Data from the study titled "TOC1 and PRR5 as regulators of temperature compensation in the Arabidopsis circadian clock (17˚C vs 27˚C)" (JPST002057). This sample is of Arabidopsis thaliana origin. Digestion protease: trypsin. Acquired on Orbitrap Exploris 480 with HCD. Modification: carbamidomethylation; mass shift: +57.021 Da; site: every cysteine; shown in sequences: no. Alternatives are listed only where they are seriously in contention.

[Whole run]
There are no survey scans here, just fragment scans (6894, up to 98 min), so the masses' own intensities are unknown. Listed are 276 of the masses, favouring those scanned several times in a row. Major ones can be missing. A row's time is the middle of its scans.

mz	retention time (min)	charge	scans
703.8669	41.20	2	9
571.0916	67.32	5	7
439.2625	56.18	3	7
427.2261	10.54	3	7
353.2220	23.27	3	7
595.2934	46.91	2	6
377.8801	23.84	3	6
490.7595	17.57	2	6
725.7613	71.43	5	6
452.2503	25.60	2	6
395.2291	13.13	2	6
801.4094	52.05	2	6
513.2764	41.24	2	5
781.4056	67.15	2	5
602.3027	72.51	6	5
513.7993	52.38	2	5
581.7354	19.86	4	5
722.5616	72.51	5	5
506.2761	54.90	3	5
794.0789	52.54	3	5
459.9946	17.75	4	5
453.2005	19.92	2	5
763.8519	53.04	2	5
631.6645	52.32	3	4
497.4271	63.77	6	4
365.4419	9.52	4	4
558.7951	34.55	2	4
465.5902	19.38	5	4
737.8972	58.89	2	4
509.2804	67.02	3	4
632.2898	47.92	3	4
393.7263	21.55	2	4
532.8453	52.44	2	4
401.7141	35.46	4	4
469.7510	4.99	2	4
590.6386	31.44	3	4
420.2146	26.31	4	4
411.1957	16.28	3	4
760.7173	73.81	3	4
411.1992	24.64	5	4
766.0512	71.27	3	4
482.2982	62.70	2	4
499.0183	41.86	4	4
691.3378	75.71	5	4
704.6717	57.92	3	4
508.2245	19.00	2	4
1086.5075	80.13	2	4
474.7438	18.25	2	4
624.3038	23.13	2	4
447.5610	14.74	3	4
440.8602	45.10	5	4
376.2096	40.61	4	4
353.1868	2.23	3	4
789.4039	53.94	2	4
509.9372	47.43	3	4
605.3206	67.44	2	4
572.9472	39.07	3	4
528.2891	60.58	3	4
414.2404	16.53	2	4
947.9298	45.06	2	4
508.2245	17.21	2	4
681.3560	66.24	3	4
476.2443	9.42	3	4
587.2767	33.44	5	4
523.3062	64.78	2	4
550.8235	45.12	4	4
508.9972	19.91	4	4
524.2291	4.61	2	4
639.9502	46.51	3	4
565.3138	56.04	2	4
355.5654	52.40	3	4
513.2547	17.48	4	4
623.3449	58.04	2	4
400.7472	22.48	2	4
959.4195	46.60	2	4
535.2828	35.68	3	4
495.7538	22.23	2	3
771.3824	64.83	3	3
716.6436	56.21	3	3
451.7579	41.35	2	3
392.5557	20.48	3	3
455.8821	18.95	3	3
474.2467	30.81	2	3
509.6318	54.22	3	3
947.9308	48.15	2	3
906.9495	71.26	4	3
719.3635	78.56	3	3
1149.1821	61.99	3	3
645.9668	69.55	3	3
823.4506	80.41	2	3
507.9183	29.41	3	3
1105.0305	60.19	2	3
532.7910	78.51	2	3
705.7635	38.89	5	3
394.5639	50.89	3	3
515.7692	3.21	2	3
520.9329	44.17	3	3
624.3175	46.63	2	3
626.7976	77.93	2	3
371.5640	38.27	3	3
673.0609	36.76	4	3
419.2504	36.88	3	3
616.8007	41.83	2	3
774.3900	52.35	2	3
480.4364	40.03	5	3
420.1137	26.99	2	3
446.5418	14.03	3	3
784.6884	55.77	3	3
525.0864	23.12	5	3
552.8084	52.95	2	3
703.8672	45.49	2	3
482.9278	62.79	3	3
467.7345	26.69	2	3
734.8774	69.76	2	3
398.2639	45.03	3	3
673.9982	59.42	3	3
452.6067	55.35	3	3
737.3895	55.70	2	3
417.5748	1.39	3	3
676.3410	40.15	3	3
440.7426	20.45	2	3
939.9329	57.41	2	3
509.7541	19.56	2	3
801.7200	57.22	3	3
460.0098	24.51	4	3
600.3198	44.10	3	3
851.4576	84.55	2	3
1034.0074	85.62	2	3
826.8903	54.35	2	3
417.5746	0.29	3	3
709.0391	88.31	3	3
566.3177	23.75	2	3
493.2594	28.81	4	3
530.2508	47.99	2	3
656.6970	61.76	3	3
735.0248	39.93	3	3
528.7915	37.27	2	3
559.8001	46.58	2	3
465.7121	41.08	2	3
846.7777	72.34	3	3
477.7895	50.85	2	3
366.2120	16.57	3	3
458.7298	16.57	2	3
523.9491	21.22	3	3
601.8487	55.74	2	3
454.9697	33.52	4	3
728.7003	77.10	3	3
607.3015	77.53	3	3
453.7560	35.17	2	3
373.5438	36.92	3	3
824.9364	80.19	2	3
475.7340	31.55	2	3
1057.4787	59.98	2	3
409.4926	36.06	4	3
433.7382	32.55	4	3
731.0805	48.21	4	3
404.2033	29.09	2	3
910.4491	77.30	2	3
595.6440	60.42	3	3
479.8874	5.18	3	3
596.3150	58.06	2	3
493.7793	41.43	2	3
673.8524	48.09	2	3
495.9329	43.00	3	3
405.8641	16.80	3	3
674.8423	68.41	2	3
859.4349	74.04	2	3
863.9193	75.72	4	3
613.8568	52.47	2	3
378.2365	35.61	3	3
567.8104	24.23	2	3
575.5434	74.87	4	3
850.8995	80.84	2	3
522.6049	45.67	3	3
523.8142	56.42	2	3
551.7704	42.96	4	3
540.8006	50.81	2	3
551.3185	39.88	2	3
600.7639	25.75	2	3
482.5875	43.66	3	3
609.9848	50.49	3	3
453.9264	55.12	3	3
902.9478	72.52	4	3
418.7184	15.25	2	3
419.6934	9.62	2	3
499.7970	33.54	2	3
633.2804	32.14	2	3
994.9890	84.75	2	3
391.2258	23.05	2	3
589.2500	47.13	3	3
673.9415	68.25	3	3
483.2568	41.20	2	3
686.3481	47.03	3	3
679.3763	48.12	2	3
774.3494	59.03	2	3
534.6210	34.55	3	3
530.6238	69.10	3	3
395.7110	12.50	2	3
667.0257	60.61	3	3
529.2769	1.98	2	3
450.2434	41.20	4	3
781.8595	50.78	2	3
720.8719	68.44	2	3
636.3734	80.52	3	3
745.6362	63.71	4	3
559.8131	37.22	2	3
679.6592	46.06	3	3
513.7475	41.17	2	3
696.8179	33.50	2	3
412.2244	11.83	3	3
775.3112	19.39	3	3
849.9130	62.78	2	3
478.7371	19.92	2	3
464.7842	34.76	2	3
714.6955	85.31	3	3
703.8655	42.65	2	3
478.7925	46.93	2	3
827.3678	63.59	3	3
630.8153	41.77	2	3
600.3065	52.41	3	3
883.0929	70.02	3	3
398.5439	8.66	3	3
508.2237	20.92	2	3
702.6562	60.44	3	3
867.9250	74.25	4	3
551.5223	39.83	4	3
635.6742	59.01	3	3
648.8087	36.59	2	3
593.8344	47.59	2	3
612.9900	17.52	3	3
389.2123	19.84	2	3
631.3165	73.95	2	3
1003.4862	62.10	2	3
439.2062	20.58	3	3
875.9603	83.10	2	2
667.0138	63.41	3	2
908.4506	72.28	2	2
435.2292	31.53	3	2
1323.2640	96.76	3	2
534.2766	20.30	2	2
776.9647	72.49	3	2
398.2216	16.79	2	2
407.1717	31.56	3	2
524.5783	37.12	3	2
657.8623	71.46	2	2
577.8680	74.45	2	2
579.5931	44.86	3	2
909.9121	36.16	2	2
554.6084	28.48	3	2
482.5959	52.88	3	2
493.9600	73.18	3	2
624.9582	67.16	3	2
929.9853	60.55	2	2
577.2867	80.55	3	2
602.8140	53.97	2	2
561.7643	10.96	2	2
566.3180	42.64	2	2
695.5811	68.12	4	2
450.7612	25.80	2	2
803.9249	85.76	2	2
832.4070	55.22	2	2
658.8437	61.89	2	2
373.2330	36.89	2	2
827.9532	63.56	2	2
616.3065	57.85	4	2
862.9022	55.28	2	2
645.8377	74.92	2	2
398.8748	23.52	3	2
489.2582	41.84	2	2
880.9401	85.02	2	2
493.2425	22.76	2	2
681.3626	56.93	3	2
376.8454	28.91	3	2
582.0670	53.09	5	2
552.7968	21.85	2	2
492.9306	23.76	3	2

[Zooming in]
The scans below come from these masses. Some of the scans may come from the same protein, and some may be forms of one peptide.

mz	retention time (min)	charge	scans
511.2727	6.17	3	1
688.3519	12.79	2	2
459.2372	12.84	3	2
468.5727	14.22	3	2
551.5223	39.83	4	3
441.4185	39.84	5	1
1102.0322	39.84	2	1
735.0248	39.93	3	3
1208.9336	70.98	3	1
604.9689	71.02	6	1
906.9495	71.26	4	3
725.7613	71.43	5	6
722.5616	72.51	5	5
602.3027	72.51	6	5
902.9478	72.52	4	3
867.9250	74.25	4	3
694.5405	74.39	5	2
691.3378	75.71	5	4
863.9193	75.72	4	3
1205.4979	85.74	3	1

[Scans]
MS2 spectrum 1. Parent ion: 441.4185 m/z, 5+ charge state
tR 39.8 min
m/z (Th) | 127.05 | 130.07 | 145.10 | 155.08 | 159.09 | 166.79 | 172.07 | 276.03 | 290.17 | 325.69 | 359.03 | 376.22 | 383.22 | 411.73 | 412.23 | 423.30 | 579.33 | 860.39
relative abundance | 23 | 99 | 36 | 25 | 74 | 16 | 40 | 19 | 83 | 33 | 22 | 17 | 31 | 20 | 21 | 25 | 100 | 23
Peptide call: GNLSHQENEWSVATAPVHAR (90%)
Peaks accounted for: imm W at 159.09 | b2 at 172.07 | y5++ at 290.17 | y6++ at 325.69 | y7++ at 376.22 | y3 at 383.22 | y8++ at 411.73 | y8++ iso1 at 412.23 | y5 at 579.33

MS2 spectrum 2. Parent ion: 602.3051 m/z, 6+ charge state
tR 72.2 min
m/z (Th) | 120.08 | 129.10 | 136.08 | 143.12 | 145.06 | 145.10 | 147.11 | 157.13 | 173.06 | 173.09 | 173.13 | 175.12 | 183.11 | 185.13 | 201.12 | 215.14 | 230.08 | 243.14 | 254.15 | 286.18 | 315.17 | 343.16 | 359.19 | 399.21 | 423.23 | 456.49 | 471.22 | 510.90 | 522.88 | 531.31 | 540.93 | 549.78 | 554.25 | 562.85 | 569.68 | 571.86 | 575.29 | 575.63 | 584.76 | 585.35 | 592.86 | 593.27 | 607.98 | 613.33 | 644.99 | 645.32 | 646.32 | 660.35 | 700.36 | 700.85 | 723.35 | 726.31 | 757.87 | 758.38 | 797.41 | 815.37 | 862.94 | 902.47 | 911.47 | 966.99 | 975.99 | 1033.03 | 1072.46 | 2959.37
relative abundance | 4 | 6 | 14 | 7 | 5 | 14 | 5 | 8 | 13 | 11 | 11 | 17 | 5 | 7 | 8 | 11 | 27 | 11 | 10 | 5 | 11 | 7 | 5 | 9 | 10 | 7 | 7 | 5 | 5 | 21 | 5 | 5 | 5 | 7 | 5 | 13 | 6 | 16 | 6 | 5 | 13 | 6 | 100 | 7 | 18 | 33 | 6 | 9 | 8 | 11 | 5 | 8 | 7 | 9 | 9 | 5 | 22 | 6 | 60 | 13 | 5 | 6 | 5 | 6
Peptide call: DGGLGADGTATSSLAVTAIEPPLDHLAGSHHEPMKR (90%)
Peaks accounted for: a2 at 145.06 | int TA-CO at 145.10 | int LA-CO at 157.13 | b2 at 173.06 | int TA at 173.09 | int SL-CO at 173.13 | y1 at 175.12 | int SL-H2O at 183.11 | int LA at 185.13 | int SL at 201.12 | int IE-CO at 215.14 | b3 at 230.08 | int IE at 243.14 | int TAI at 286.18 | a4 at 315.17 | b4 at 343.16 | y6++ at 399.21 | int PPLD at 423.23 | b6 at 471.22 | y4 at 531.31 | y10++ at 575.29 | y15+++ at 575.63 | y16+++ at 607.98 | y5 at 660.35 | y12++ at 700.36 | y12++ iso1 at 700.85 | b9-H2O at 726.31 | y13++ at 757.87 | y13++ iso1 at 758.38 | y6 at 797.41 | y15++ at 862.94 | y16-H2O++ at 902.47 | y16++ at 911.47 | y17-H2O++ at 966.99 | y17++ at 975.99 | b13-H2O at 1072.46

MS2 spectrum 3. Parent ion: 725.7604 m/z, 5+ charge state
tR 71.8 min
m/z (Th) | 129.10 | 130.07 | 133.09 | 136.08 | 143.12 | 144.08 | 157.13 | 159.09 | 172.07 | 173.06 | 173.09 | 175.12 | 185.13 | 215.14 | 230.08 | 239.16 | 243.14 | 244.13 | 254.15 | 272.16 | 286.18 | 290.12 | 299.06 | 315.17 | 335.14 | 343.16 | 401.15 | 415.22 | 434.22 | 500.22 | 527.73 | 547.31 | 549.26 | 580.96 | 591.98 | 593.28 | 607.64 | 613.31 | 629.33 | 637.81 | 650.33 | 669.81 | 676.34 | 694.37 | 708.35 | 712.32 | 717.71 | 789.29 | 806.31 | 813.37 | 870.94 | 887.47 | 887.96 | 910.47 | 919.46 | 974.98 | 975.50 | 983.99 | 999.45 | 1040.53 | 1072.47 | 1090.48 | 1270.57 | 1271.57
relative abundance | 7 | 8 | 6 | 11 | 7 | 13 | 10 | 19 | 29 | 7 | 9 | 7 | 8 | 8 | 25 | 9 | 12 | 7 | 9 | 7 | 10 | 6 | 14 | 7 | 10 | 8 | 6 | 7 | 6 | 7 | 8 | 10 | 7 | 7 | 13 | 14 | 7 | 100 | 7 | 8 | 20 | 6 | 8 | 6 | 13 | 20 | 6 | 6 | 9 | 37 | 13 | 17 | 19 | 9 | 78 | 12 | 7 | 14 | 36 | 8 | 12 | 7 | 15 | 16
Compared with scan 2, this peptide measures about 15.98 Da heavier. Recurring here: scan 2's b2, b3, b4 and y1. Moved by the same mass, divided by the ion's charge: scan 2's y5 to 676.34, y12++ to 708.35, y15++ to 870.94, y15+++ to 580.96, y16++ to 919.46.
Peptide call: DGGLGADGTATSSLAVTAIEPPLDHLAGSHHEPM(ox)KR (90%)
Peaks accounted for: b2 at 173.06 | y1 at 175.12 | b3 at 230.08 | int SLA-H2O at 254.15 | int SLA at 272.16 | int TAI at 286.18 | a4 at 315.17 | b4 at 343.16 | int TAIE at 415.22 | y4 at 547.31 | y15+++ at 580.96 | y16+++ at 613.31 | y5 at 676.34 | y12++ at 708.35 | y19+++ at 717.71 | y15++ at 870.94 | y16-CH4SO++ at 887.47 | y16-H2O++ at 910.47 | y16++ at 919.46 | y17-H2O++ at 974.98 | y17++ at 983.99 | y18++ at 1040.53 | b13-H2O at 1072.47 | b13 at 1090.48

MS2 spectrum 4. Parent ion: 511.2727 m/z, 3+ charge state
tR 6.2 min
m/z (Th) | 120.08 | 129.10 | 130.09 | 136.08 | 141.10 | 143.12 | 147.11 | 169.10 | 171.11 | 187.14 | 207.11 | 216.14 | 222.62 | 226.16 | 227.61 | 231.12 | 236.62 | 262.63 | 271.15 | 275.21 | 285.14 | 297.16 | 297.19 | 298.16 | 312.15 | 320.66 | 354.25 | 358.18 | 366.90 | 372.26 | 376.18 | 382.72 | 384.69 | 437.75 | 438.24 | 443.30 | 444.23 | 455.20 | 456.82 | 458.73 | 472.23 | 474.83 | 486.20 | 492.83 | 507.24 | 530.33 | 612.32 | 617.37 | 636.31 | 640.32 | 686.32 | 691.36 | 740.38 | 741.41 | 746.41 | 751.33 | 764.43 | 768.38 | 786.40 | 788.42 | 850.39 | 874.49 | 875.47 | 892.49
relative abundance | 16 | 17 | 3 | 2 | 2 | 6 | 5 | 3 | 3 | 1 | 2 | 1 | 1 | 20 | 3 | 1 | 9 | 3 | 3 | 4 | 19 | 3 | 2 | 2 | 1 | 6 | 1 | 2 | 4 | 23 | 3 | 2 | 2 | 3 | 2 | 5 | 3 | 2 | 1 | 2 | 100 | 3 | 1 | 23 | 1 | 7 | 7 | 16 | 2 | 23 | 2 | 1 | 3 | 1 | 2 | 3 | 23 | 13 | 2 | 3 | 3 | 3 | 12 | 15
Peptide call: RNSNPAQFSSAPKK (99%)
Peaks accounted for: imm F at 120.08 | y1-H2O at 129.10 | y1-NH3 at 130.09 | int PA-CO at 141.10 | y1 at 147.11 | int PA at 169.10 | int PK at 226.16 | b4-H2O++ at 227.61 | b4++ at 236.62 | b2 at 271.15 | y2 at 275.21 | b5++ at 285.14 | int PAQ at 297.16 | int APK at 297.19 | b6-NH3++ at 312.15 | b6++ at 320.66 | y3-H2O at 354.25 | b3 at 358.18 | y3 at 372.26 | b7-NH3++ at 376.18 | y7++ at 382.72 | b7++ at 384.69 | y8-H2O++ at 437.75 | y8-NH3++ at 438.24 | y4 at 443.30 | a4 at 444.23 | b4-NH3 at 455.20 | b4 at 472.23 | y5 at 530.33 | a6 at 612.32 | y6 at 617.37 | b6 at 640.32 | a7 at 740.38 | y7 at 764.43 | b7 at 768.38 | y8-NH3 at 875.47 | y8 at 892.49

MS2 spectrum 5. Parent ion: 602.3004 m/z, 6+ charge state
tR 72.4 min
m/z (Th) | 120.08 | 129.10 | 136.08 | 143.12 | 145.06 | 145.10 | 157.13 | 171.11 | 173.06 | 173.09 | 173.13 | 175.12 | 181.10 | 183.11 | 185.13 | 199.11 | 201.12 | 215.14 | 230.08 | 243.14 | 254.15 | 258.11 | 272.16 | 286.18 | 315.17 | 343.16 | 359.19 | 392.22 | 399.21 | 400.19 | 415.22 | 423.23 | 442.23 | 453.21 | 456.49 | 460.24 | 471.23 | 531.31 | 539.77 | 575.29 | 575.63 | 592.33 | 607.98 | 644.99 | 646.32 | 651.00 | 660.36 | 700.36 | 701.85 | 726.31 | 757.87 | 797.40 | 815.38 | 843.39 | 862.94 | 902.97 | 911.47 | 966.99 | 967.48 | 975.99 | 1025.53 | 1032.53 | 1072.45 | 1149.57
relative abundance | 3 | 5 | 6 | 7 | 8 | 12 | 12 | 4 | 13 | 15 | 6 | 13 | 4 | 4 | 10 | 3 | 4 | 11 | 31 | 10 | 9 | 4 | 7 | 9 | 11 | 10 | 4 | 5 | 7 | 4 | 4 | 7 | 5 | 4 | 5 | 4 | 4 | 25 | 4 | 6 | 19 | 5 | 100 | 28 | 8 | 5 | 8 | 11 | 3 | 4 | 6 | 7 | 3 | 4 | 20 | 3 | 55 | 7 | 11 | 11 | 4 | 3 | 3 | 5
Same precursor as scan 2 and at about the same time. The peaks in common include scan 2's y10++, y12++, y13++, y15++, y15+++, y16++, y16+++ and y17++.
Peptide call: DGGLGADGTATSSLAVTAIEPPLDHLAGSHHEPMKR (90%)
Peaks accounted for: int GL-CO at 143.12 | a2 at 145.06 | int TA-CO at 145.10 | int LA-CO at 157.13 | int GL at 171.11 | b2 at 173.06 | int TA at 173.09 | int SL-CO at 173.13 | y1 at 175.12 | int SL-H2O at 183.11 | int LA at 185.13 | int SL at 201.12 | int IE-CO at 215.14 | b3 at 230.08 | int IE at 243.14 | int SLA-H2O at 254.15 | int SLA at 272.16 | int TAI at 286.18 | a4 at 315.17 | b4 at 343.16 | int SSLA at 359.19 | y6++ at 399.21 | b5 at 400.19 | int PPLD at 423.23 | b6-H2O at 453.21 | b6 at 471.23 | y4 at 531.31 | y9++ at 539.77 | y10++ at 575.29 | y15+++ at 575.63 | y16+++ at 607.98 | y17+++ at 651.00 | y5 at 660.36 | y12++ at 700.36 | b9-H2O at 726.31 | y13++ at 757.87 | y6 at 797.40 | y15++ at 862.94 | y16-NH3++ at 902.97 | y16++ at 911.47 | y17-H2O++ at 966.99 | y17-NH3++ at 967.48 | y17++ at 975.99 | y18++ at 1032.53 | b13-H2O at 1072.45 | y10 at 1149.57

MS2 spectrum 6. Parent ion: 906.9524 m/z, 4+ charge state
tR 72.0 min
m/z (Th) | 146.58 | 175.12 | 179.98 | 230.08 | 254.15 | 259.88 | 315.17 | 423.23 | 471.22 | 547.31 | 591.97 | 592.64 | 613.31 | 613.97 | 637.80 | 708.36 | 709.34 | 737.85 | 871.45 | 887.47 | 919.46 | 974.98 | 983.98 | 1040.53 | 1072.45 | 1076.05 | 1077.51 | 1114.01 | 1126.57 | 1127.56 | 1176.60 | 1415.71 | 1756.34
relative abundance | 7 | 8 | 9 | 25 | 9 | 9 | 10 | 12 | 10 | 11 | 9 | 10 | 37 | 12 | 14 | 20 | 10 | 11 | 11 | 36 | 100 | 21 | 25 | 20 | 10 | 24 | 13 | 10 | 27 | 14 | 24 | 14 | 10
Same neutral mass as scan 3, in a different charge state and at about the same time. The peaks in common include scan 3's b3, y1, y4, y12++, y16++, y16+++, y17++ and y18++.
Peptide call: DGGLGADGTATSSLAVTAIEPPLDHLAGSHHEPM(ox)KR (90%)
Peaks accounted for: y1 at 175.12 | b3 at 230.08 | int PPLD at 423.23 | b6 at 471.22 | y4 at 547.31 | y16+++ at 613.31 | y12++ at 708.36 | y16-CH4SO++ at 887.47 | y16++ at 919.46 | y17-H2O++ at 974.98 | y17++ at 983.98 | y18++ at 1040.53 | b13-H2O at 1072.45 | y19++ at 1076.05 | y20++ at 1126.57 | y12 at 1415.71

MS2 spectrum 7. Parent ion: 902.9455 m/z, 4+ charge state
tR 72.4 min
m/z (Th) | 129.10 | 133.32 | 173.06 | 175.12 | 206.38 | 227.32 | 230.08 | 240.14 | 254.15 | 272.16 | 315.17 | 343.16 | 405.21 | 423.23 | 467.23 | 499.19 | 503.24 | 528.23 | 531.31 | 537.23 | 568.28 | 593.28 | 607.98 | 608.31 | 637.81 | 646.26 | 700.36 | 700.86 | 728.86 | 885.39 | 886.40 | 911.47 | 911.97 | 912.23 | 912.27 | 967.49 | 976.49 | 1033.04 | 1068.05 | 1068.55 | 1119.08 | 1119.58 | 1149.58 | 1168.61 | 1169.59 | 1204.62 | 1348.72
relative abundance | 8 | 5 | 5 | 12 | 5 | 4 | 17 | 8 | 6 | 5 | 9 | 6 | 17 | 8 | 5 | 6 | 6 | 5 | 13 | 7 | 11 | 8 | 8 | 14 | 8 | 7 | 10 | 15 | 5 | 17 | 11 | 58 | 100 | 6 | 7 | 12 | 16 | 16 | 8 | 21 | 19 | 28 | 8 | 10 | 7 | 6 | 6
The same neutral mass as scan 5, in a different charge state and at about the same time. The peaks in common include that scan's b3, b4, y1, y4, y10, y12++, y16++ and y16+++.
Peptide call: DGGLGADGTATSSLAVTAIEPPLDHLAGSHHEPMKR (60%); another sequence or form (40%)
Peaks accounted for: b2 at 173.06 | y1 at 175.12 | b3 at 230.08 | a4 at 315.17 | b4 at 343.16 | int PPLD at 423.23 | y12+++ at 467.23 | y4 at 531.31 | y16+++ at 607.98 | y12++ at 700.36 | y12++ iso1 at 700.86 | y16++ at 911.47 | y16++ iso1 at 911.97 | y17-NH3++ at 967.49 | y19++ at 1068.05 | y10 at 1149.58

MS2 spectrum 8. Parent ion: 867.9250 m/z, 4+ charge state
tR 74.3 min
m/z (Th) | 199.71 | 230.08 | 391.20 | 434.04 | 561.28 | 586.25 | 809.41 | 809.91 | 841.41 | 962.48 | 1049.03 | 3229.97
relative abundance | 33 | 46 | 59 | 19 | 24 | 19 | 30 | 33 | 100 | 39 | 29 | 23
Relative to scan 3, this peptide measures about 156.09 Da lighter. Shared peaks include scan 3's b3. Shifted by that mass, divided by the ion's charge: that scan's y4 to 391.20 (y3 here), y16++ to 841.41 (y15++ here), y16+++ to 561.28 (y15+++ here), y18++ to 962.48 (y17++ here).
Peptide call: DGGLGADGTATSSLAVTAIEPPLDHLAGSHHEPM(ox)K (60%); another sequence or form (40%)
Peaks accounted for: b3 at 230.08 | y3 at 391.20 | y15+++ at 561.28 | b7 at 586.25 | y15-CH4SO++ at 809.41 | y15-CH4SO++ iso1 at 809.91 | y15++ at 841.41 | y17++ at 962.48

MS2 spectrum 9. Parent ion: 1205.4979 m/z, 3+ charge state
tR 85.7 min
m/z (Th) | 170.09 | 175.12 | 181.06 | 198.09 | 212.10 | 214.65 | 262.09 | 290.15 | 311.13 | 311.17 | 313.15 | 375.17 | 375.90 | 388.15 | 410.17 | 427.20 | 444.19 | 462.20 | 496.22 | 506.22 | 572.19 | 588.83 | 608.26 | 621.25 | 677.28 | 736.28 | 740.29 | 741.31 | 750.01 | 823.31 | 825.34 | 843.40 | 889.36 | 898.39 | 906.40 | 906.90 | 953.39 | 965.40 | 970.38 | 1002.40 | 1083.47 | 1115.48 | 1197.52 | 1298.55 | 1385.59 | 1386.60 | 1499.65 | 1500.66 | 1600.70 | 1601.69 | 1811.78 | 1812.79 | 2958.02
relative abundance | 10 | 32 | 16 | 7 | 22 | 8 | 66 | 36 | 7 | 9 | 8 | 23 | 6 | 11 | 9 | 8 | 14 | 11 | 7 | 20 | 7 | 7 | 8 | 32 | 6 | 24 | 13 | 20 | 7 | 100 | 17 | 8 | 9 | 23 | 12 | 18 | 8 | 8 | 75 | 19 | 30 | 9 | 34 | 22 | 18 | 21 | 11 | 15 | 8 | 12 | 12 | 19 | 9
Peptide call: NM(ox)LSYDFDLVGSDQSDPNTNSTNLFSDDTDDR (99%)
Peaks accounted for: y1 at 175.12 | b2-CH4SO at 198.09 | int PN at 212.10 | b2 at 262.09 | y2 at 290.15 | y5++ at 311.13 | b3-CH4SO at 311.17 | int PNT at 313.15 | b3 at 375.17 | y3-NH3 at 388.15 | int PNTN at 427.20 | b4-H2O at 444.19 | b4 at 462.20 | y4 at 506.22 | y5 at 621.25 | y6 at 736.28 | b6 at 740.29 | y13-H2O++ at 741.31 | y7 at 823.31 | y16++ at 906.40 | y16++ iso1 at 906.90 | y8 at 970.38 | b8 at 1002.40 | y9 at 1083.47 | b9 at 1115.48 | y10 at 1197.52 | y11 at 1298.55 | y12 at 1385.59 | y12 iso1 at 1386.60 | y13 at 1499.65 | y13 iso1 at 1500.66 | y14 at 1600.70 | b14 at 1601.69 | y16 at 1811.78 | y16 iso1 at 1812.79

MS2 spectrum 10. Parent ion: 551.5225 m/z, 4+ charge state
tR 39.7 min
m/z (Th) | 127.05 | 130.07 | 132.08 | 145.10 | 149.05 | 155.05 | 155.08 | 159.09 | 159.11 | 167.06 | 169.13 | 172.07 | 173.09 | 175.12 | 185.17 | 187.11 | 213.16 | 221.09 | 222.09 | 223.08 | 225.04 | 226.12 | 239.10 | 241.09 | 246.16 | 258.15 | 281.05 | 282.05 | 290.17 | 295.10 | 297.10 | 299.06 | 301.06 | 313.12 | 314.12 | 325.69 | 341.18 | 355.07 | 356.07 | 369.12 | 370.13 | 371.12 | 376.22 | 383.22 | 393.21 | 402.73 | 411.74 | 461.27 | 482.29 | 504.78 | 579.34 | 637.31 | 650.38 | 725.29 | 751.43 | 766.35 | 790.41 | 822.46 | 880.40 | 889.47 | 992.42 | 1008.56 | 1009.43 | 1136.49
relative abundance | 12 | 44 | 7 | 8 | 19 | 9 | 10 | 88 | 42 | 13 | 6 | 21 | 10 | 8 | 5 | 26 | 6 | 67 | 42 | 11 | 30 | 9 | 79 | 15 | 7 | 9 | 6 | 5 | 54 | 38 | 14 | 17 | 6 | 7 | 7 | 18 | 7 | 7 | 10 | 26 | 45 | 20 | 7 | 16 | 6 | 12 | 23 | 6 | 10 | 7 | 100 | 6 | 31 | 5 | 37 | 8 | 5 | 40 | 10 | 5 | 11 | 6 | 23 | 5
The same neutral mass as scan 1, at another charge and at about the same time. Shared peaks include that scan's b2, y3, y5, y5++, y6++, y7++ and y8++.
Peptide call: GNLSHQENEWSVATAPVHAR (99%)
Peaks accounted for: int AT-CO at 145.10 | b2-NH3 at 155.05 | int AT-H2O at 155.08 | imm W at 159.09 | int SV-CO at 159.11 | b2 at 172.07 | int AT at 173.09 | y1 at 175.12 | int SV at 187.11 | y2 at 246.16 | int SVA at 258.15 | y5++ at 290.17 | y6++ at 325.69 | int ATAP at 341.18 | y7++ at 376.22 | y3 at 383.22 | y8-H2O++ at 402.73 | y8++ at 411.74 | y9++ at 461.27 | y4 at 482.29 | y10++ at 504.78 | y5 at 579.34 | b6 at 637.31 | y6 at 650.38 | y7 at 751.43 | b7 at 766.35 | y8 at 822.46 | b8 at 880.40 | b9-NH3 at 992.42 | y10 at 1008.56 | b9 at 1009.43

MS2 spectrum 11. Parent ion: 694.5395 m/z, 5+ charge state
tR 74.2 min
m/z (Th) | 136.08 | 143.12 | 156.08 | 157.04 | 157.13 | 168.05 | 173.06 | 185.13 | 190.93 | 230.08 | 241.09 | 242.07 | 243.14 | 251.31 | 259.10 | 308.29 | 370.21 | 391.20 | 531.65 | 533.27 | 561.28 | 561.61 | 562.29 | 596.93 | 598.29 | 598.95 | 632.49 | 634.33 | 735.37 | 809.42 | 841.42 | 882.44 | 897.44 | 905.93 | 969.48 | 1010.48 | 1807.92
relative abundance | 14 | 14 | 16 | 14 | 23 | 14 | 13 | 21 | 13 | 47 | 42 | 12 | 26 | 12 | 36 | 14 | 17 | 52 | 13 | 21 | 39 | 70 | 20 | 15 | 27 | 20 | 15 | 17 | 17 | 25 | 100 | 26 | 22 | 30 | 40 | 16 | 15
Relative to scan 3, this peptide measures about 156.10 Da lighter. Shared peaks include scan 3's b2 and b3. Moved by the same mass, divided by the ion's charge: that scan's y4 to 391.20 (y3 here), y16++ to 841.42 (y15++ here), y16+++ to 561.28 (y15+++ here), y17++ to 905.93 (y16++ here).
Peptide call: DGGLGADGTATSSLAVTAIEPPLDHLAGSHHEPM(ox)K (60%); another sequence or form (40%)
Peaks accounted for: b2 at 173.06 | b3 at 230.08 | y3 at 391.20 | y15+++ at 561.28 | y15+++ iso1 at 561.61 | y15-CH4SO++ at 809.42 | y15++ at 841.42 | y16++ at 905.93

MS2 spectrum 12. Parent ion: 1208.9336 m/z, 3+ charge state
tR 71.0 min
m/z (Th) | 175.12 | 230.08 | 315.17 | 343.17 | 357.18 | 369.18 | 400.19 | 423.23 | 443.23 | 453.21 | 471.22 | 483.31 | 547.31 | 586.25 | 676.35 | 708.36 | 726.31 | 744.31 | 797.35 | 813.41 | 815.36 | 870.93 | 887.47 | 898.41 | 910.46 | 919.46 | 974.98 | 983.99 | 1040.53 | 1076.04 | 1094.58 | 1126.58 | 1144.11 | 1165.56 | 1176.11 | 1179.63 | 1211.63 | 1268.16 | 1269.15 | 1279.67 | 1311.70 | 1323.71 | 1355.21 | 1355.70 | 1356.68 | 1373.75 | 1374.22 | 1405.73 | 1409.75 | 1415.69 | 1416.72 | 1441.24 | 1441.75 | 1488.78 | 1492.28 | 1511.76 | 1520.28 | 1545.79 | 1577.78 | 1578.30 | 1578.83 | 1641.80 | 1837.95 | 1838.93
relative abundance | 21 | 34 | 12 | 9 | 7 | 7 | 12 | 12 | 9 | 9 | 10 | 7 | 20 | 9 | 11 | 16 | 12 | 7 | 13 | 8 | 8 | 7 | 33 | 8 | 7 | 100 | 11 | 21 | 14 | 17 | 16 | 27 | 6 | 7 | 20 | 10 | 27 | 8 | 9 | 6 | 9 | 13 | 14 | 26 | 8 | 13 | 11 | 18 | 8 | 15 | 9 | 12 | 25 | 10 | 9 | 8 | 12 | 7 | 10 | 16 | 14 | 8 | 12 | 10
The same neutral mass as scan 6, in a different charge state. Recurring here: that scan's y4, y12, y12++, y16++, y17++, y18++, y19++ and y20++.
Peptide call: DGGLGADGTATSSLAVTAIEPPLDHLAGSHHEPM(ox)KR (99%)
Peaks accounted for: y1 at 175.12 | b3 at 230.08 | a4 at 315.17 | b4 at 343.17 | int LGAD at 357.18 | b5 at 400.19 | int PPLD at 423.23 | a6 at 443.23 | b6-H2O at 453.21 | b6 at 471.22 | y4-CH4SO at 483.31 | y4 at 547.31 | b7 at 586.25 | y5 at 676.35 | y12++ at 708.36 | b9-H2O at 726.31 | b9 at 744.31 | b10-H2O at 797.35 | y6 at 813.41 | b10 at 815.36 | y15++ at 870.93 | y16-CH4SO++ at 887.47 | b11-H2O at 898.41 | y16-H2O++ at 910.46 | y16++ at 919.46 | y17-H2O++ at 974.98 | y17++ at 983.99 | y18++ at 1040.53 | y19++ at 1076.04 | y20-CH4SO++ at 1094.58 | y20++ at 1126.58 | y21-CH4SO++ at 1144.11 | y10 at 1165.56 | y21++ at 1176.11 | y22-CH4SO++ at 1179.63 | y22++ at 1211.63 | y23++ at 1268.16 | y24++ at 1311.70 | y25++ at 1355.21 | y25++ iso1 at 1355.70 | y26++ at 1405.73 | y12 at 1415.69 | y27++ at 1441.24 | y27++ iso1 at 1441.75 | y29-NH3++ at 1511.76 | y29++ at 1520.28 | y30-CH4SO++ at 1545.79 | y30++ at 1577.78 | y32++ at 1641.80 | y16 at 1837.95

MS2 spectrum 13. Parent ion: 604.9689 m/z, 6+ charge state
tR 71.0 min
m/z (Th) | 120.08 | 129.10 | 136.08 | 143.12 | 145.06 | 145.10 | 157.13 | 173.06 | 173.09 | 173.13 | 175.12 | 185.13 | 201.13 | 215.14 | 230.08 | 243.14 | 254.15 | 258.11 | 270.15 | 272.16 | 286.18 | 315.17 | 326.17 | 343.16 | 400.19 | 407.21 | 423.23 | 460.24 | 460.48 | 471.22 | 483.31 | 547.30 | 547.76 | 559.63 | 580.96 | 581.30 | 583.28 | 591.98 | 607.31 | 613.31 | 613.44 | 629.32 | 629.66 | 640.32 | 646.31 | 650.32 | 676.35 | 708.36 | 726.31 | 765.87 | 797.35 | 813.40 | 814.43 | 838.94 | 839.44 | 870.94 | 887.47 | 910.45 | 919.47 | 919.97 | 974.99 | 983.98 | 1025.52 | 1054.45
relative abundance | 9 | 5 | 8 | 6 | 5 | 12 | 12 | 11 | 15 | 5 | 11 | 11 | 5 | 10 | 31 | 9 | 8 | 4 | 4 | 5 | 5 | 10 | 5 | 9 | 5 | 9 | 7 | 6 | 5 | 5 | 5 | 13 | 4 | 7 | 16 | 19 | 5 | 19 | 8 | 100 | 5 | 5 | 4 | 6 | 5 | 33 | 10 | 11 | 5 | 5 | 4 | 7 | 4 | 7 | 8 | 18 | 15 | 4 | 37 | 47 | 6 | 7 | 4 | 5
Same neutral mass as scan 3, in a different charge state. Shared peaks include scan 3's y4, y5, y12++, y15++, y15+++, y16++, y16+++ and y17++.
Peptide call: DGGLGADGTATSSLAVTAIEPPLDHLAGSHHEPM(ox)KR (90%)
Peaks accounted for: a2 at 145.06 | int TA-CO at 145.10 | int LA-CO at 157.13 | b2 at 173.06 | int TA at 173.09 | int SL-CO at 173.13 | y1 at 175.12 | int LA at 185.13 | int SL at 201.13 | int IE-CO at 215.14 | b3 at 230.08 | int IE at 243.14 | int SLA-H2O at 254.15 | int SLA at 272.16 | int TAI at 286.18 | a4 at 315.17 | int PLD at 326.17 | b4 at 343.16 | b5 at 400.19 | y6++ at 407.21 | int PPLD at 423.23 | b6 at 471.22 | y4-CH4SO at 483.31 | y4 at 547.30 | y9++ at 547.76 | y15+++ at 580.96 | y15+++ iso1 at 581.30 | y10++ at 583.28 | y16+++ at 613.31 | y5 at 676.35 | y12++ at 708.36 | b9-H2O at 726.31 | y13++ at 765.87 | b10-H2O at 797.35 | y6 at 813.40 | y15-CH4SO++ at 838.94 | y15-CH4SO++ iso1 at 839.44 | y15++ at 870.94 | y16-H2O++ at 910.45 | y16++ at 919.47 | y16++ iso1 at 919.97 | y17-H2O++ at 974.99 | y17++ at 983.98

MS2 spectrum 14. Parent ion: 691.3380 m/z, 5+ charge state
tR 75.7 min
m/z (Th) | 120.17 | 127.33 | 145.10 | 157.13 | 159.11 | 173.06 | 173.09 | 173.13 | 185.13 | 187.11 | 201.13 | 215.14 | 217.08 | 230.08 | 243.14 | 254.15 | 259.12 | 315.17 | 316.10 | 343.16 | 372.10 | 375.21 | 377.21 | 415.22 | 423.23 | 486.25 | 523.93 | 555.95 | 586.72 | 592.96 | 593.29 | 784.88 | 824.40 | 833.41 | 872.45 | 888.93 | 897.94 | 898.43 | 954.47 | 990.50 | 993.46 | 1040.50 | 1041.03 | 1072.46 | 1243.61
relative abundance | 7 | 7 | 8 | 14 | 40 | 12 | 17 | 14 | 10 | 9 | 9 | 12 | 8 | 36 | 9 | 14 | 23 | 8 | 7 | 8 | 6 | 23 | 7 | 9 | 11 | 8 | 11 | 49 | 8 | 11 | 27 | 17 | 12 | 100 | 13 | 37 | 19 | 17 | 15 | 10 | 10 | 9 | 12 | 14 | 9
Against scan 5, this peptide measures about 156.11 Da lighter. Recurring here: that scan's b2, b3 and b4. Shifted by that mass, divided by the ion's charge: scan 5's y4 to 375.21 (y3 here), y10 to 993.46 (y9 here), y15++ to 784.88 (y14++ here), y16++ to 833.41 (y15++ here), y16+++ to 555.95 (y15+++ here).
Peptide call: DGGLGADGTATSSLAVTAIEPPLDHLAGSHHEPMK (90%)
Peaks accounted for: int TA-CO at 145.10 | int LA-CO at 157.13 | b2 at 173.06 | int TA at 173.09 | int SL-CO at 173.13 | int LA at 185.13 | int SL at 201.13 | int IE-CO at 215.14 | b3 at 230.08 | int IE at 243.14 | b4 at 343.16 | y3 at 375.21 | int TAIE at 415.22 | y15+++ at 555.95 | y14++ at 784.88 | y15-H2O++ at 824.40 | y15++ at 833.41 | y16-H2O++ at 888.93 | y16++ at 897.94 | y17++ at 954.47 | y9 at 993.46 | y19++ at 1040.50 | b13-H2O at 1072.46 | y11 at 1243.61

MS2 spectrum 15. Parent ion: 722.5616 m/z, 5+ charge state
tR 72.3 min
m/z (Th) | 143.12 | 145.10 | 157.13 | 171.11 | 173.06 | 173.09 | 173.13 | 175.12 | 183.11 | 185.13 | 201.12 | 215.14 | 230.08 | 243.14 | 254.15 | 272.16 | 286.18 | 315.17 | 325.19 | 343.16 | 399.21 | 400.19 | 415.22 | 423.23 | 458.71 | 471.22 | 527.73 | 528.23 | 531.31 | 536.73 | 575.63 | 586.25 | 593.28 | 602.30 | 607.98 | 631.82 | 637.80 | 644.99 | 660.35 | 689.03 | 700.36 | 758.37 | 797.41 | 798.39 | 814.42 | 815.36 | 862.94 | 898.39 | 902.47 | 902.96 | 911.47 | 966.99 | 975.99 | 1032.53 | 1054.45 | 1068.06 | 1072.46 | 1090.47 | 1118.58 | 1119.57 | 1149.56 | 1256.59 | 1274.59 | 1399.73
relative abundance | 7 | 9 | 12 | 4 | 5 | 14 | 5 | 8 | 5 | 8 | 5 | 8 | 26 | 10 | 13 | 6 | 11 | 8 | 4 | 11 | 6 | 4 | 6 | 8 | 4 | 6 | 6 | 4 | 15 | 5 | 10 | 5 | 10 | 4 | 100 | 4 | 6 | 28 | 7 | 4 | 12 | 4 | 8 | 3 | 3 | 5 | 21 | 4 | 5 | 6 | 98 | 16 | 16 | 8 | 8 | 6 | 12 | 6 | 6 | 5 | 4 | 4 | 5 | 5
The same neutral mass as scan 5, in a different charge state and at about the same time. Shared peaks include that scan's y10, y12++, y15++, y15+++, y16++, y16+++, y17++ and y18++.
Peptide call: DGGLGADGTATSSLAVTAIEPPLDHLAGSHHEPMKR (99%)
Peaks accounted for: int GL-CO at 143.12 | int TA-CO at 145.10 | int LA-CO at 157.13 | int GL at 171.11 | b2 at 173.06 | int TA at 173.09 | int SL-CO at 173.13 | y1 at 175.12 | int SL-H2O at 183.11 | int LA at 185.13 | int SL at 201.12 | int IE-CO at 215.14 | b3 at 230.08 | int IE at 243.14 | int SLA-H2O at 254.15 | int SLA at 272.16 | int TAI at 286.18 | a4 at 315.17 | b4 at 343.16 | y6++ at 399.21 | b5 at 400.19 | int TAIE at 415.22 | int PPLD at 423.23 | b6 at 471.22 | y4 at 531.31 | y15+++ at 575.63 | b7 at 586.25 | y16+++ at 607.98 | y11++ at 631.82 | y5 at 660.35 | y12++ at 700.36 | y6 at 797.41 | y14++ at 814.42 | b10 at 815.36 | y15++ at 862.94 | b11-H2O at 898.39 | y16-H2O++ at 902.47 | y16-NH3++ at 902.96 | y16++ at 911.47 | y17-H2O++ at 966.99 | y17++ at 975.99 | y18++ at 1032.53 | y19++ at 1068.06 | b13-H2O at 1072.46 | b13 at 1090.47 | y20++ at 1118.58 | y10 at 1149.56 | b15-H2O at 1256.59 | b15 at 1274.59

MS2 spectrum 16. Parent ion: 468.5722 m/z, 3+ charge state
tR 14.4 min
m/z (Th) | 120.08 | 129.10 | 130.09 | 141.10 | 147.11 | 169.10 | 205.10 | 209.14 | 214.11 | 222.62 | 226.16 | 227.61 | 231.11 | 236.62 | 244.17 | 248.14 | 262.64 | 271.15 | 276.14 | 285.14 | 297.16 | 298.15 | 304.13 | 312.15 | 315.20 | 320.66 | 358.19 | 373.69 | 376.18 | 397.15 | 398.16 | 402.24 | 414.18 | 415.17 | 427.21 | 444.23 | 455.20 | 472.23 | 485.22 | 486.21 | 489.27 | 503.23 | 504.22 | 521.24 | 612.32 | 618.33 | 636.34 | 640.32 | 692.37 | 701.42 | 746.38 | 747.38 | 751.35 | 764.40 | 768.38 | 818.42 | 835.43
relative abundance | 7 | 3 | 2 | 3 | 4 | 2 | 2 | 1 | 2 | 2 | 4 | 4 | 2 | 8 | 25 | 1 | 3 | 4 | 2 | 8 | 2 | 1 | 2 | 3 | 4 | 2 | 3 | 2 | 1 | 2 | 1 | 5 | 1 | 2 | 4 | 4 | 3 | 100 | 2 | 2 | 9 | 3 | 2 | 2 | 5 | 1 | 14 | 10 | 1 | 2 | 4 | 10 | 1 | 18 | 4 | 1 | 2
Relative to scan 4, this peptide measures about 128.10 Da lighter. Shared peaks include scan 4's b3, b4, b4++, b5++, b6, b6++, b7 and y1. Shifted by that mass: scan 4's y3 to 244.17 (y2 here), y4 to 315.20 (y3 here), y5 to 402.24 (y4 here), y6 to 489.27 (y5 here), y7 to 636.34 (y6 here).
Peptide call: RNSNPAQFSSAPK (99%)
Peaks accounted for: imm F at 120.08 | y1-H2O at 129.10 | y1-NH3 at 130.09 | int PA-CO at 141.10 | y1 at 147.11 | int PA at 169.10 | y2-H2O at 226.16 | b4-H2O++ at 227.61 | b4++ at 236.62 | y2 at 244.17 | b2 at 271.15 | b5-H2O++ at 276.14 | b5++ at 285.14 | int PAQ at 297.16 | b6-NH3++ at 312.15 | y3 at 315.20 | b6++ at 320.66 | b3 at 358.19 | y7-H2O++ at 373.69 | b7-NH3++ at 376.18 | y4 at 402.24 | a4 at 444.23 | b4-NH3 at 455.20 | b4 at 472.23 | y5 at 489.27 | a6 at 612.32 | y6-H2O at 618.33 | y6 at 636.34 | b6 at 640.32 | y7-NH3 at 747.38 | b7-NH3 at 751.35 | y7 at 764.40 | b7 at 768.38 | y8 at 835.43

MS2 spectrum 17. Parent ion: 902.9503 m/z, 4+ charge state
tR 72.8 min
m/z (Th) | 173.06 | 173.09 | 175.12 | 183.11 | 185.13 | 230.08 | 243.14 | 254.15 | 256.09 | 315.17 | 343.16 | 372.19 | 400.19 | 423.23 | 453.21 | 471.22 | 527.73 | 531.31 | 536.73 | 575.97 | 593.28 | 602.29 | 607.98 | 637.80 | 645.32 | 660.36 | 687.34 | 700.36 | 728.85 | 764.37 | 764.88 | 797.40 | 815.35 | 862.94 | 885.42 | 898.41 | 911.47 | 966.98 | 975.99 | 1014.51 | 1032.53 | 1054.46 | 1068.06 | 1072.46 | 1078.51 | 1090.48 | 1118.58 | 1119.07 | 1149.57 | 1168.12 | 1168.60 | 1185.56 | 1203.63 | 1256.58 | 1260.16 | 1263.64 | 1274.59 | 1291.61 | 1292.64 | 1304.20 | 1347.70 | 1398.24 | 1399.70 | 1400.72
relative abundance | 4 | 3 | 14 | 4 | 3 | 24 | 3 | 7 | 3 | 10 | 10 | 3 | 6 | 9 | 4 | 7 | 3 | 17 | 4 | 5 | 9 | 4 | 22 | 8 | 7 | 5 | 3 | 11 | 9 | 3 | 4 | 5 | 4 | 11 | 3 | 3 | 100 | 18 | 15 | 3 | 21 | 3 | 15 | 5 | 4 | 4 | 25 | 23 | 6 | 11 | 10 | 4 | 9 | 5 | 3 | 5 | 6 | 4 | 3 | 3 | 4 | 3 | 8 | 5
The same neutral mass as scan 15, in a different charge state and at about the same time. Recurring here: scan 15's y12++, y15++, y16++, y16+++, y17++, y18++, y19++ and y20++.
Peptide call: DGGLGADGTATSSLAVTAIEPPLDHLAGSHHEPMKR (99%)
Peaks accounted for: b2 at 173.06 | int TA at 173.09 | y1 at 175.12 | int LA at 185.13 | b3 at 230.08 | int IE at 243.14 | a4 at 315.17 | b4 at 343.16 | a5 at 372.19 | b5 at 400.19 | int PPLD at 423.23 | b6-H2O at 453.21 | b6 at 471.22 | y4 at 531.31 | y16+++ at 607.98 | y12++ at 700.36 | b10 at 815.35 | y15++ at 862.94 | y16++ at 911.47 | y17-H2O++ at 966.98 | y17++ at 975.99 | y18++ at 1032.53 | y19++ at 1068.06 | b13-H2O at 1072.46 | b13 at 1090.48 | y20++ at 1118.58 | y10 at 1149.57 | y21++ at 1168.12 | b14-H2O at 1185.56 | y22++ at 1203.63 | b15-H2O at 1256.58 | y23++ at 1260.16 | b15 at 1274.59 | y12 at 1399.70

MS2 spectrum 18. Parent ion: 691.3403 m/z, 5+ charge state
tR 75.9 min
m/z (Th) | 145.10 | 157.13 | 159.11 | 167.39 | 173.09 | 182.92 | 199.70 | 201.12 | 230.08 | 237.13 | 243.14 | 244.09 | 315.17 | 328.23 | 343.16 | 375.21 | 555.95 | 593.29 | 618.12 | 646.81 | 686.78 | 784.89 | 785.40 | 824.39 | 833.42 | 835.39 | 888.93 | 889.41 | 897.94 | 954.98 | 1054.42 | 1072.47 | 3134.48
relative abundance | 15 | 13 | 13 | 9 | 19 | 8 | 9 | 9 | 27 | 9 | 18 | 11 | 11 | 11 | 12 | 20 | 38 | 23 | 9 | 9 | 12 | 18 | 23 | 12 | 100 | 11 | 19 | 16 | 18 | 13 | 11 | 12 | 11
Same precursor as scan 14 and at about the same time. Recurring here: scan 14's b3, b4, y3, y14++, y15++, y15+++ and y16++.
Peptide call: DGGLGADGTATSSLAVTAIEPPLDHLAGSHHEPMK (60%); another sequence or form (40%)
Peaks accounted for: int TA-CO at 145.10 | int TA at 173.09 | int SL at 201.12 | b3 at 230.08 | int IE at 243.14 | int GAD at 244.09 | a4 at 315.17 | b4 at 343.16 | y3 at 375.21 | y15+++ at 555.95 | y14++ at 784.89 | y14++ iso1 at 785.40 | y15++ at 833.42 | y16-H2O++ at 888.93 | y16++ at 897.94 | b13-H2O at 1072.47

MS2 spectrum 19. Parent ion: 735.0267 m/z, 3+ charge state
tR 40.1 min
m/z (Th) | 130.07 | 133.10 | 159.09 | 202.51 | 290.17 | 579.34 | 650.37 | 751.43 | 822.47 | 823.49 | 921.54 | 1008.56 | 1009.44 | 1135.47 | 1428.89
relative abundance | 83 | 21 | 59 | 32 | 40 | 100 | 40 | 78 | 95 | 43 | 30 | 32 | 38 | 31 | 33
The same neutral mass as scan 10, in a different charge state and at about the same time. The peaks in common include scan 10's b9, y5, y5++, y6, y7, y8 and y10.
Peptide call: GNLSHQENEWSVATAPVHAR (90%)
Peaks accounted for: imm W at 159.09 | y5++ at 290.17 | y5 at 579.34 | y6 at 650.37 | y7 at 751.43 | y8 at 822.47 | y9 at 921.54 | y10 at 1008.56 | b9 at 1009.44

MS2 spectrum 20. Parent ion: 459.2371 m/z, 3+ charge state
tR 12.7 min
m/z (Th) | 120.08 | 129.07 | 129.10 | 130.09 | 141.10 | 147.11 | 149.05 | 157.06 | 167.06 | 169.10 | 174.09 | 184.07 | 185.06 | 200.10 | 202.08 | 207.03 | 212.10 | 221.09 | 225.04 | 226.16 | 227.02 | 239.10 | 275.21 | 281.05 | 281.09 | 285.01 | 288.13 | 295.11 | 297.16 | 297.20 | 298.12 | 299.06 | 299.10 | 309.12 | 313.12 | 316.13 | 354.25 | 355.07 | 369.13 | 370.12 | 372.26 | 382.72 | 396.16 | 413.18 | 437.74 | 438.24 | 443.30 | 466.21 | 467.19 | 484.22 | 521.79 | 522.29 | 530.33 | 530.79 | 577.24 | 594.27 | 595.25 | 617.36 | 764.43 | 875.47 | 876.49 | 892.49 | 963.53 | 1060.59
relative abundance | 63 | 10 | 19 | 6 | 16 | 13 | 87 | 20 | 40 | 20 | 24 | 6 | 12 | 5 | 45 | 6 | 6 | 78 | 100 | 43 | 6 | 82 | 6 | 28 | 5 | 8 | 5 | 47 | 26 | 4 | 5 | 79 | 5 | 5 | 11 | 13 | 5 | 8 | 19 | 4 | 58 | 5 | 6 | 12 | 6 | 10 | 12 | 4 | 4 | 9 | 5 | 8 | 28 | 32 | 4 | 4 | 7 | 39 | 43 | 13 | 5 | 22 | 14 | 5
Compared with scan 4, the neutral mass is about 156.11 Da lighter. Recurring here: that scan's y2, y3, y4, y5, y6, y7, y7++ and y8. Moved by the same mass: that scan's b3 to 202.08 (b2 here), b4 to 316.13 (b3 here), b6 to 484.22 (b5 here).
Peptide call: NSNPAQFSSAPKK (99%)
Peaks accounted for: imm F at 120.08 | y1-H2O at 129.10 | y1-NH3 at 130.09 | int PA-CO at 141.10 | y1 at 147.11 | int PA at 169.10 | a2 at 174.09 | b2-H2O at 184.07 | b2-NH3 at 185.06 | int AQ at 200.10 | b2 at 202.08 | int NP at 212.10 | int PK at 226.16 | y2 at 275.21 | a3 at 288.13 | int PAQ at 297.16 | int APK at 297.20 | b3-H2O at 298.12 | b3-NH3 at 299.10 | b3 at 316.13 | y3-H2O at 354.25 | y3 at 372.26 | y7++ at 382.72 | b4-NH3 at 396.16 | b4 at 413.18 | y8-H2O++ at 437.74 | y8-NH3++ at 438.24 | y4 at 443.30 | b5-H2O at 466.21 | b5-NH3 at 467.19 | b5 at 484.22 | y10-H2O++ at 521.79 | y10-NH3++ at 522.29 | y5 at 530.33 | y10++ at 530.79 | b6-H2O at 594.27 | b6-NH3 at 595.25 | y6 at 617.36 | y7 at 764.43 | y8-NH3 at 875.47 | y8 at 892.49 | y9 at 963.53 | y10 at 1060.59

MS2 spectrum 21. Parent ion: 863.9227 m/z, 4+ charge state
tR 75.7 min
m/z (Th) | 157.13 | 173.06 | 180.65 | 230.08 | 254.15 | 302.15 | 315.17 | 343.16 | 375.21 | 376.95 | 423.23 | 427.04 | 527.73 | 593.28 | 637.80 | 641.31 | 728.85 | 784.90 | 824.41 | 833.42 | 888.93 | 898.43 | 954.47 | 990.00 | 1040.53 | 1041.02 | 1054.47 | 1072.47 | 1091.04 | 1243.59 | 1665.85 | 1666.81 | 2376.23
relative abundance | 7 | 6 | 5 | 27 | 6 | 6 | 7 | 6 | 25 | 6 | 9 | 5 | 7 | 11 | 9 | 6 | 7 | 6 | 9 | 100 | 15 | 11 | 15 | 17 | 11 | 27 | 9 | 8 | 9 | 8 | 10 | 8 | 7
The same neutral mass as scan 14, at another charge and at about the same time. The peaks in common include that scan's b2, b3, b4, y3, y11, y14++, y15++ and y17++.
Peptide call: DGGLGADGTATSSLAVTAIEPPLDHLAGSHHEPMK (90%)
Peaks accounted for: b2 at 173.06 | b3 at 230.08 | a4 at 315.17 | b4 at 343.16 | y3 at 375.21 | int PPLD at 423.23 | y5 at 641.31 | y14++ at 784.90 | y15-H2O++ at 824.41 | y15++ at 833.42 | y16-H2O++ at 888.93 | y17++ at 954.47 | y18++ at 990.00 | y19++ at 1040.53 | b13-H2O at 1072.47 | y11 at 1243.59 | y15 at 1665.85

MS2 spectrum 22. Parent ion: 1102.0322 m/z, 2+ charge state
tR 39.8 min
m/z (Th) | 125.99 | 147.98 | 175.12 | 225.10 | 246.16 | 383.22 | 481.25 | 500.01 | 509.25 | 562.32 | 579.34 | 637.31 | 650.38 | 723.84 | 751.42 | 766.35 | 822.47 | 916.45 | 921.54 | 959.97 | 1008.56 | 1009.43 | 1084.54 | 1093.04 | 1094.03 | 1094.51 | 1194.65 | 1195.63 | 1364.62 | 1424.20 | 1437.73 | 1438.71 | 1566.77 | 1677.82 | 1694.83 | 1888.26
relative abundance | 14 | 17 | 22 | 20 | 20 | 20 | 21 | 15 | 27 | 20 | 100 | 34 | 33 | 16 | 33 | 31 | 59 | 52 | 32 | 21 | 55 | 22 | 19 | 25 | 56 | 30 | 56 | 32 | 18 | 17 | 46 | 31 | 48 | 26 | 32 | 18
Same neutral mass as scan 19, in a different charge state and at about the same time. Shared peaks include scan 19's b9, y5, y6, y7, y8, y9 and y10.
Peptide call: GNLSHQENEWSVATAPVHAR (99%)
Peaks accounted for: y1 at 175.12 | int SH at 225.10 | y2 at 246.16 | y3 at 383.22 | a5 at 481.25 | b5 at 509.25 | y5-NH3 at 562.32 | y5 at 579.34 | b6 at 637.31 | y6 at 650.38 | y7 at 751.42 | b7 at 766.35 | y8 at 822.47 | y16++ at 916.45 | y9 at 921.54 | y17++ at 959.97 | y10 at 1008.56 | b9 at 1009.43 | p-H2O++ at 1093.04 | y11 at 1194.65 | y13 at 1437.73 | y14 at 1566.77 | y15-NH3 at 1677.82 | y15 at 1694.83

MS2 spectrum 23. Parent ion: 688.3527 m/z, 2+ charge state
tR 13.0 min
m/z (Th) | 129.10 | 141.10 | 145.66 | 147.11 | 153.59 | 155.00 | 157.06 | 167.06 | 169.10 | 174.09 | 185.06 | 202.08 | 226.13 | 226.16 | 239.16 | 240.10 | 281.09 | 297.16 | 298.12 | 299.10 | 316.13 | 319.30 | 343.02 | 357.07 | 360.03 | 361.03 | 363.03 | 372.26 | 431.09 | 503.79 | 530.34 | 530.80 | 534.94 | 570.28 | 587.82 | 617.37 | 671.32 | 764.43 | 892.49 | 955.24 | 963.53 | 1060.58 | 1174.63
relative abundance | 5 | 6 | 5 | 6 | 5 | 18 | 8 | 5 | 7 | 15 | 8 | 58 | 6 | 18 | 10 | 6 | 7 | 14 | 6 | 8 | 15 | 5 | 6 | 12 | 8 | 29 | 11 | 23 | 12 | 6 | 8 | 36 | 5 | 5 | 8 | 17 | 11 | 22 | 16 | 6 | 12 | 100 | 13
The same neutral mass as scan 20, at another charge and at about the same time. Recurring here: scan 20's y3, y5, y6, y7, y8, y9, y10 and y10++.
Peptide call: NSNPAQFSSAPKK (99%)
Peaks accounted for: y1-H2O at 129.10 | int PA-CO at 141.10 | y1 at 147.11 | int PA at 169.10 | a2 at 174.09 | b2-NH3 at 185.06 | b2 at 202.08 | int PK at 226.16 | int PAQ at 297.16 | b3-H2O at 298.12 | b3-NH3 at 299.10 | b3 at 316.13 | y3 at 372.26 | y5 at 530.34 | y10++ at 530.80 | y11++ at 587.82 | y6 at 617.37 | y7 at 764.43 | y8 at 892.49 | y9 at 963.53 | y10 at 1060.58 | y11 at 1174.63

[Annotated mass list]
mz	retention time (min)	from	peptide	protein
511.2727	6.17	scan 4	RNSNPAQFSSAPKK	APRR1
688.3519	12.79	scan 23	NSNPAQFSSAPKK	APRR1
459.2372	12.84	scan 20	NSNPAQFSSAPKK	APRR1
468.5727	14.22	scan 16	RNSNPAQFSSAPK	APRR1
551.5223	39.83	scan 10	GNLSHQENEWSVATAPVHAR	APRR1
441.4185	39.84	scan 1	GNLSHQENEWSVATAPVHAR	APRR1
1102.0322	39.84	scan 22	GNLSHQENEWSVATAPVHAR	APRR1
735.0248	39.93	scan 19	GNLSHQENEWSVATAPVHAR	APRR1
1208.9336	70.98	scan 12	DGGLGADGTATSSLAVTAIEPPLDHLAGSHHEPM(ox)KR	APRR1
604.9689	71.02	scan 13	DGGLGADGTATSSLAVTAIEPPLDHLAGSHHEPM(ox)KR	APRR1
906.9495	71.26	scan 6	DGGLGADGTATSSLAVTAIEPPLDHLAGSHHEPM(ox)KR	APRR1
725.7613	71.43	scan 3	DGGLGADGTATSSLAVTAIEPPLDHLAGSHHEPM(ox)KR	APRR1
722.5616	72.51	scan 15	DGGLGADGTATSSLAVTAIEPPLDHLAGSHHEPMKR	APRR1
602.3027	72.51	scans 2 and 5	DGGLGADGTATSSLAVTAIEPPLDHLAGSHHEPMKR	APRR1
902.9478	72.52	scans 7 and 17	DGGLGADGTATSSLAVTAIEPPLDHLAGSHHEPMKR	APRR1
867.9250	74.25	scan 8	DGGLGADGTATSSLAVTAIEPPLDHLAGSHHEPM(ox)K (uncertain)	APRR1, if the peptide is right
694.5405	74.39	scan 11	DGGLGADGTATSSLAVTAIEPPLDHLAGSHHEPM(ox)K (uncertain)	APRR1, if the peptide is right
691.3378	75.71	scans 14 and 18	DGGLGADGTATSSLAVTAIEPPLDHLAGSHHEPMK	APRR1
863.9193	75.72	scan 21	DGGLGADGTATSSLAVTAIEPPLDHLAGSHHEPMK	APRR1
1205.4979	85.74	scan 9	NM(ox)LSYDFDLVGSDQSDPNTNSTNLFSDDTDDR	APRR1

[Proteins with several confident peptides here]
- Scans 1, 2, 3, 4, 5, 6, 9, 10, 12, 13, 14, 15, 16, 17, 19, 20, 21, 22 and 23: 7 peptides of Two-component response regulator-like APRR1 (APRR1, Q9LKL2). These scans cover residues 150-181 and 191-259 of its 618 residues. Scans 7, 8, 11 and 18 may belong here too.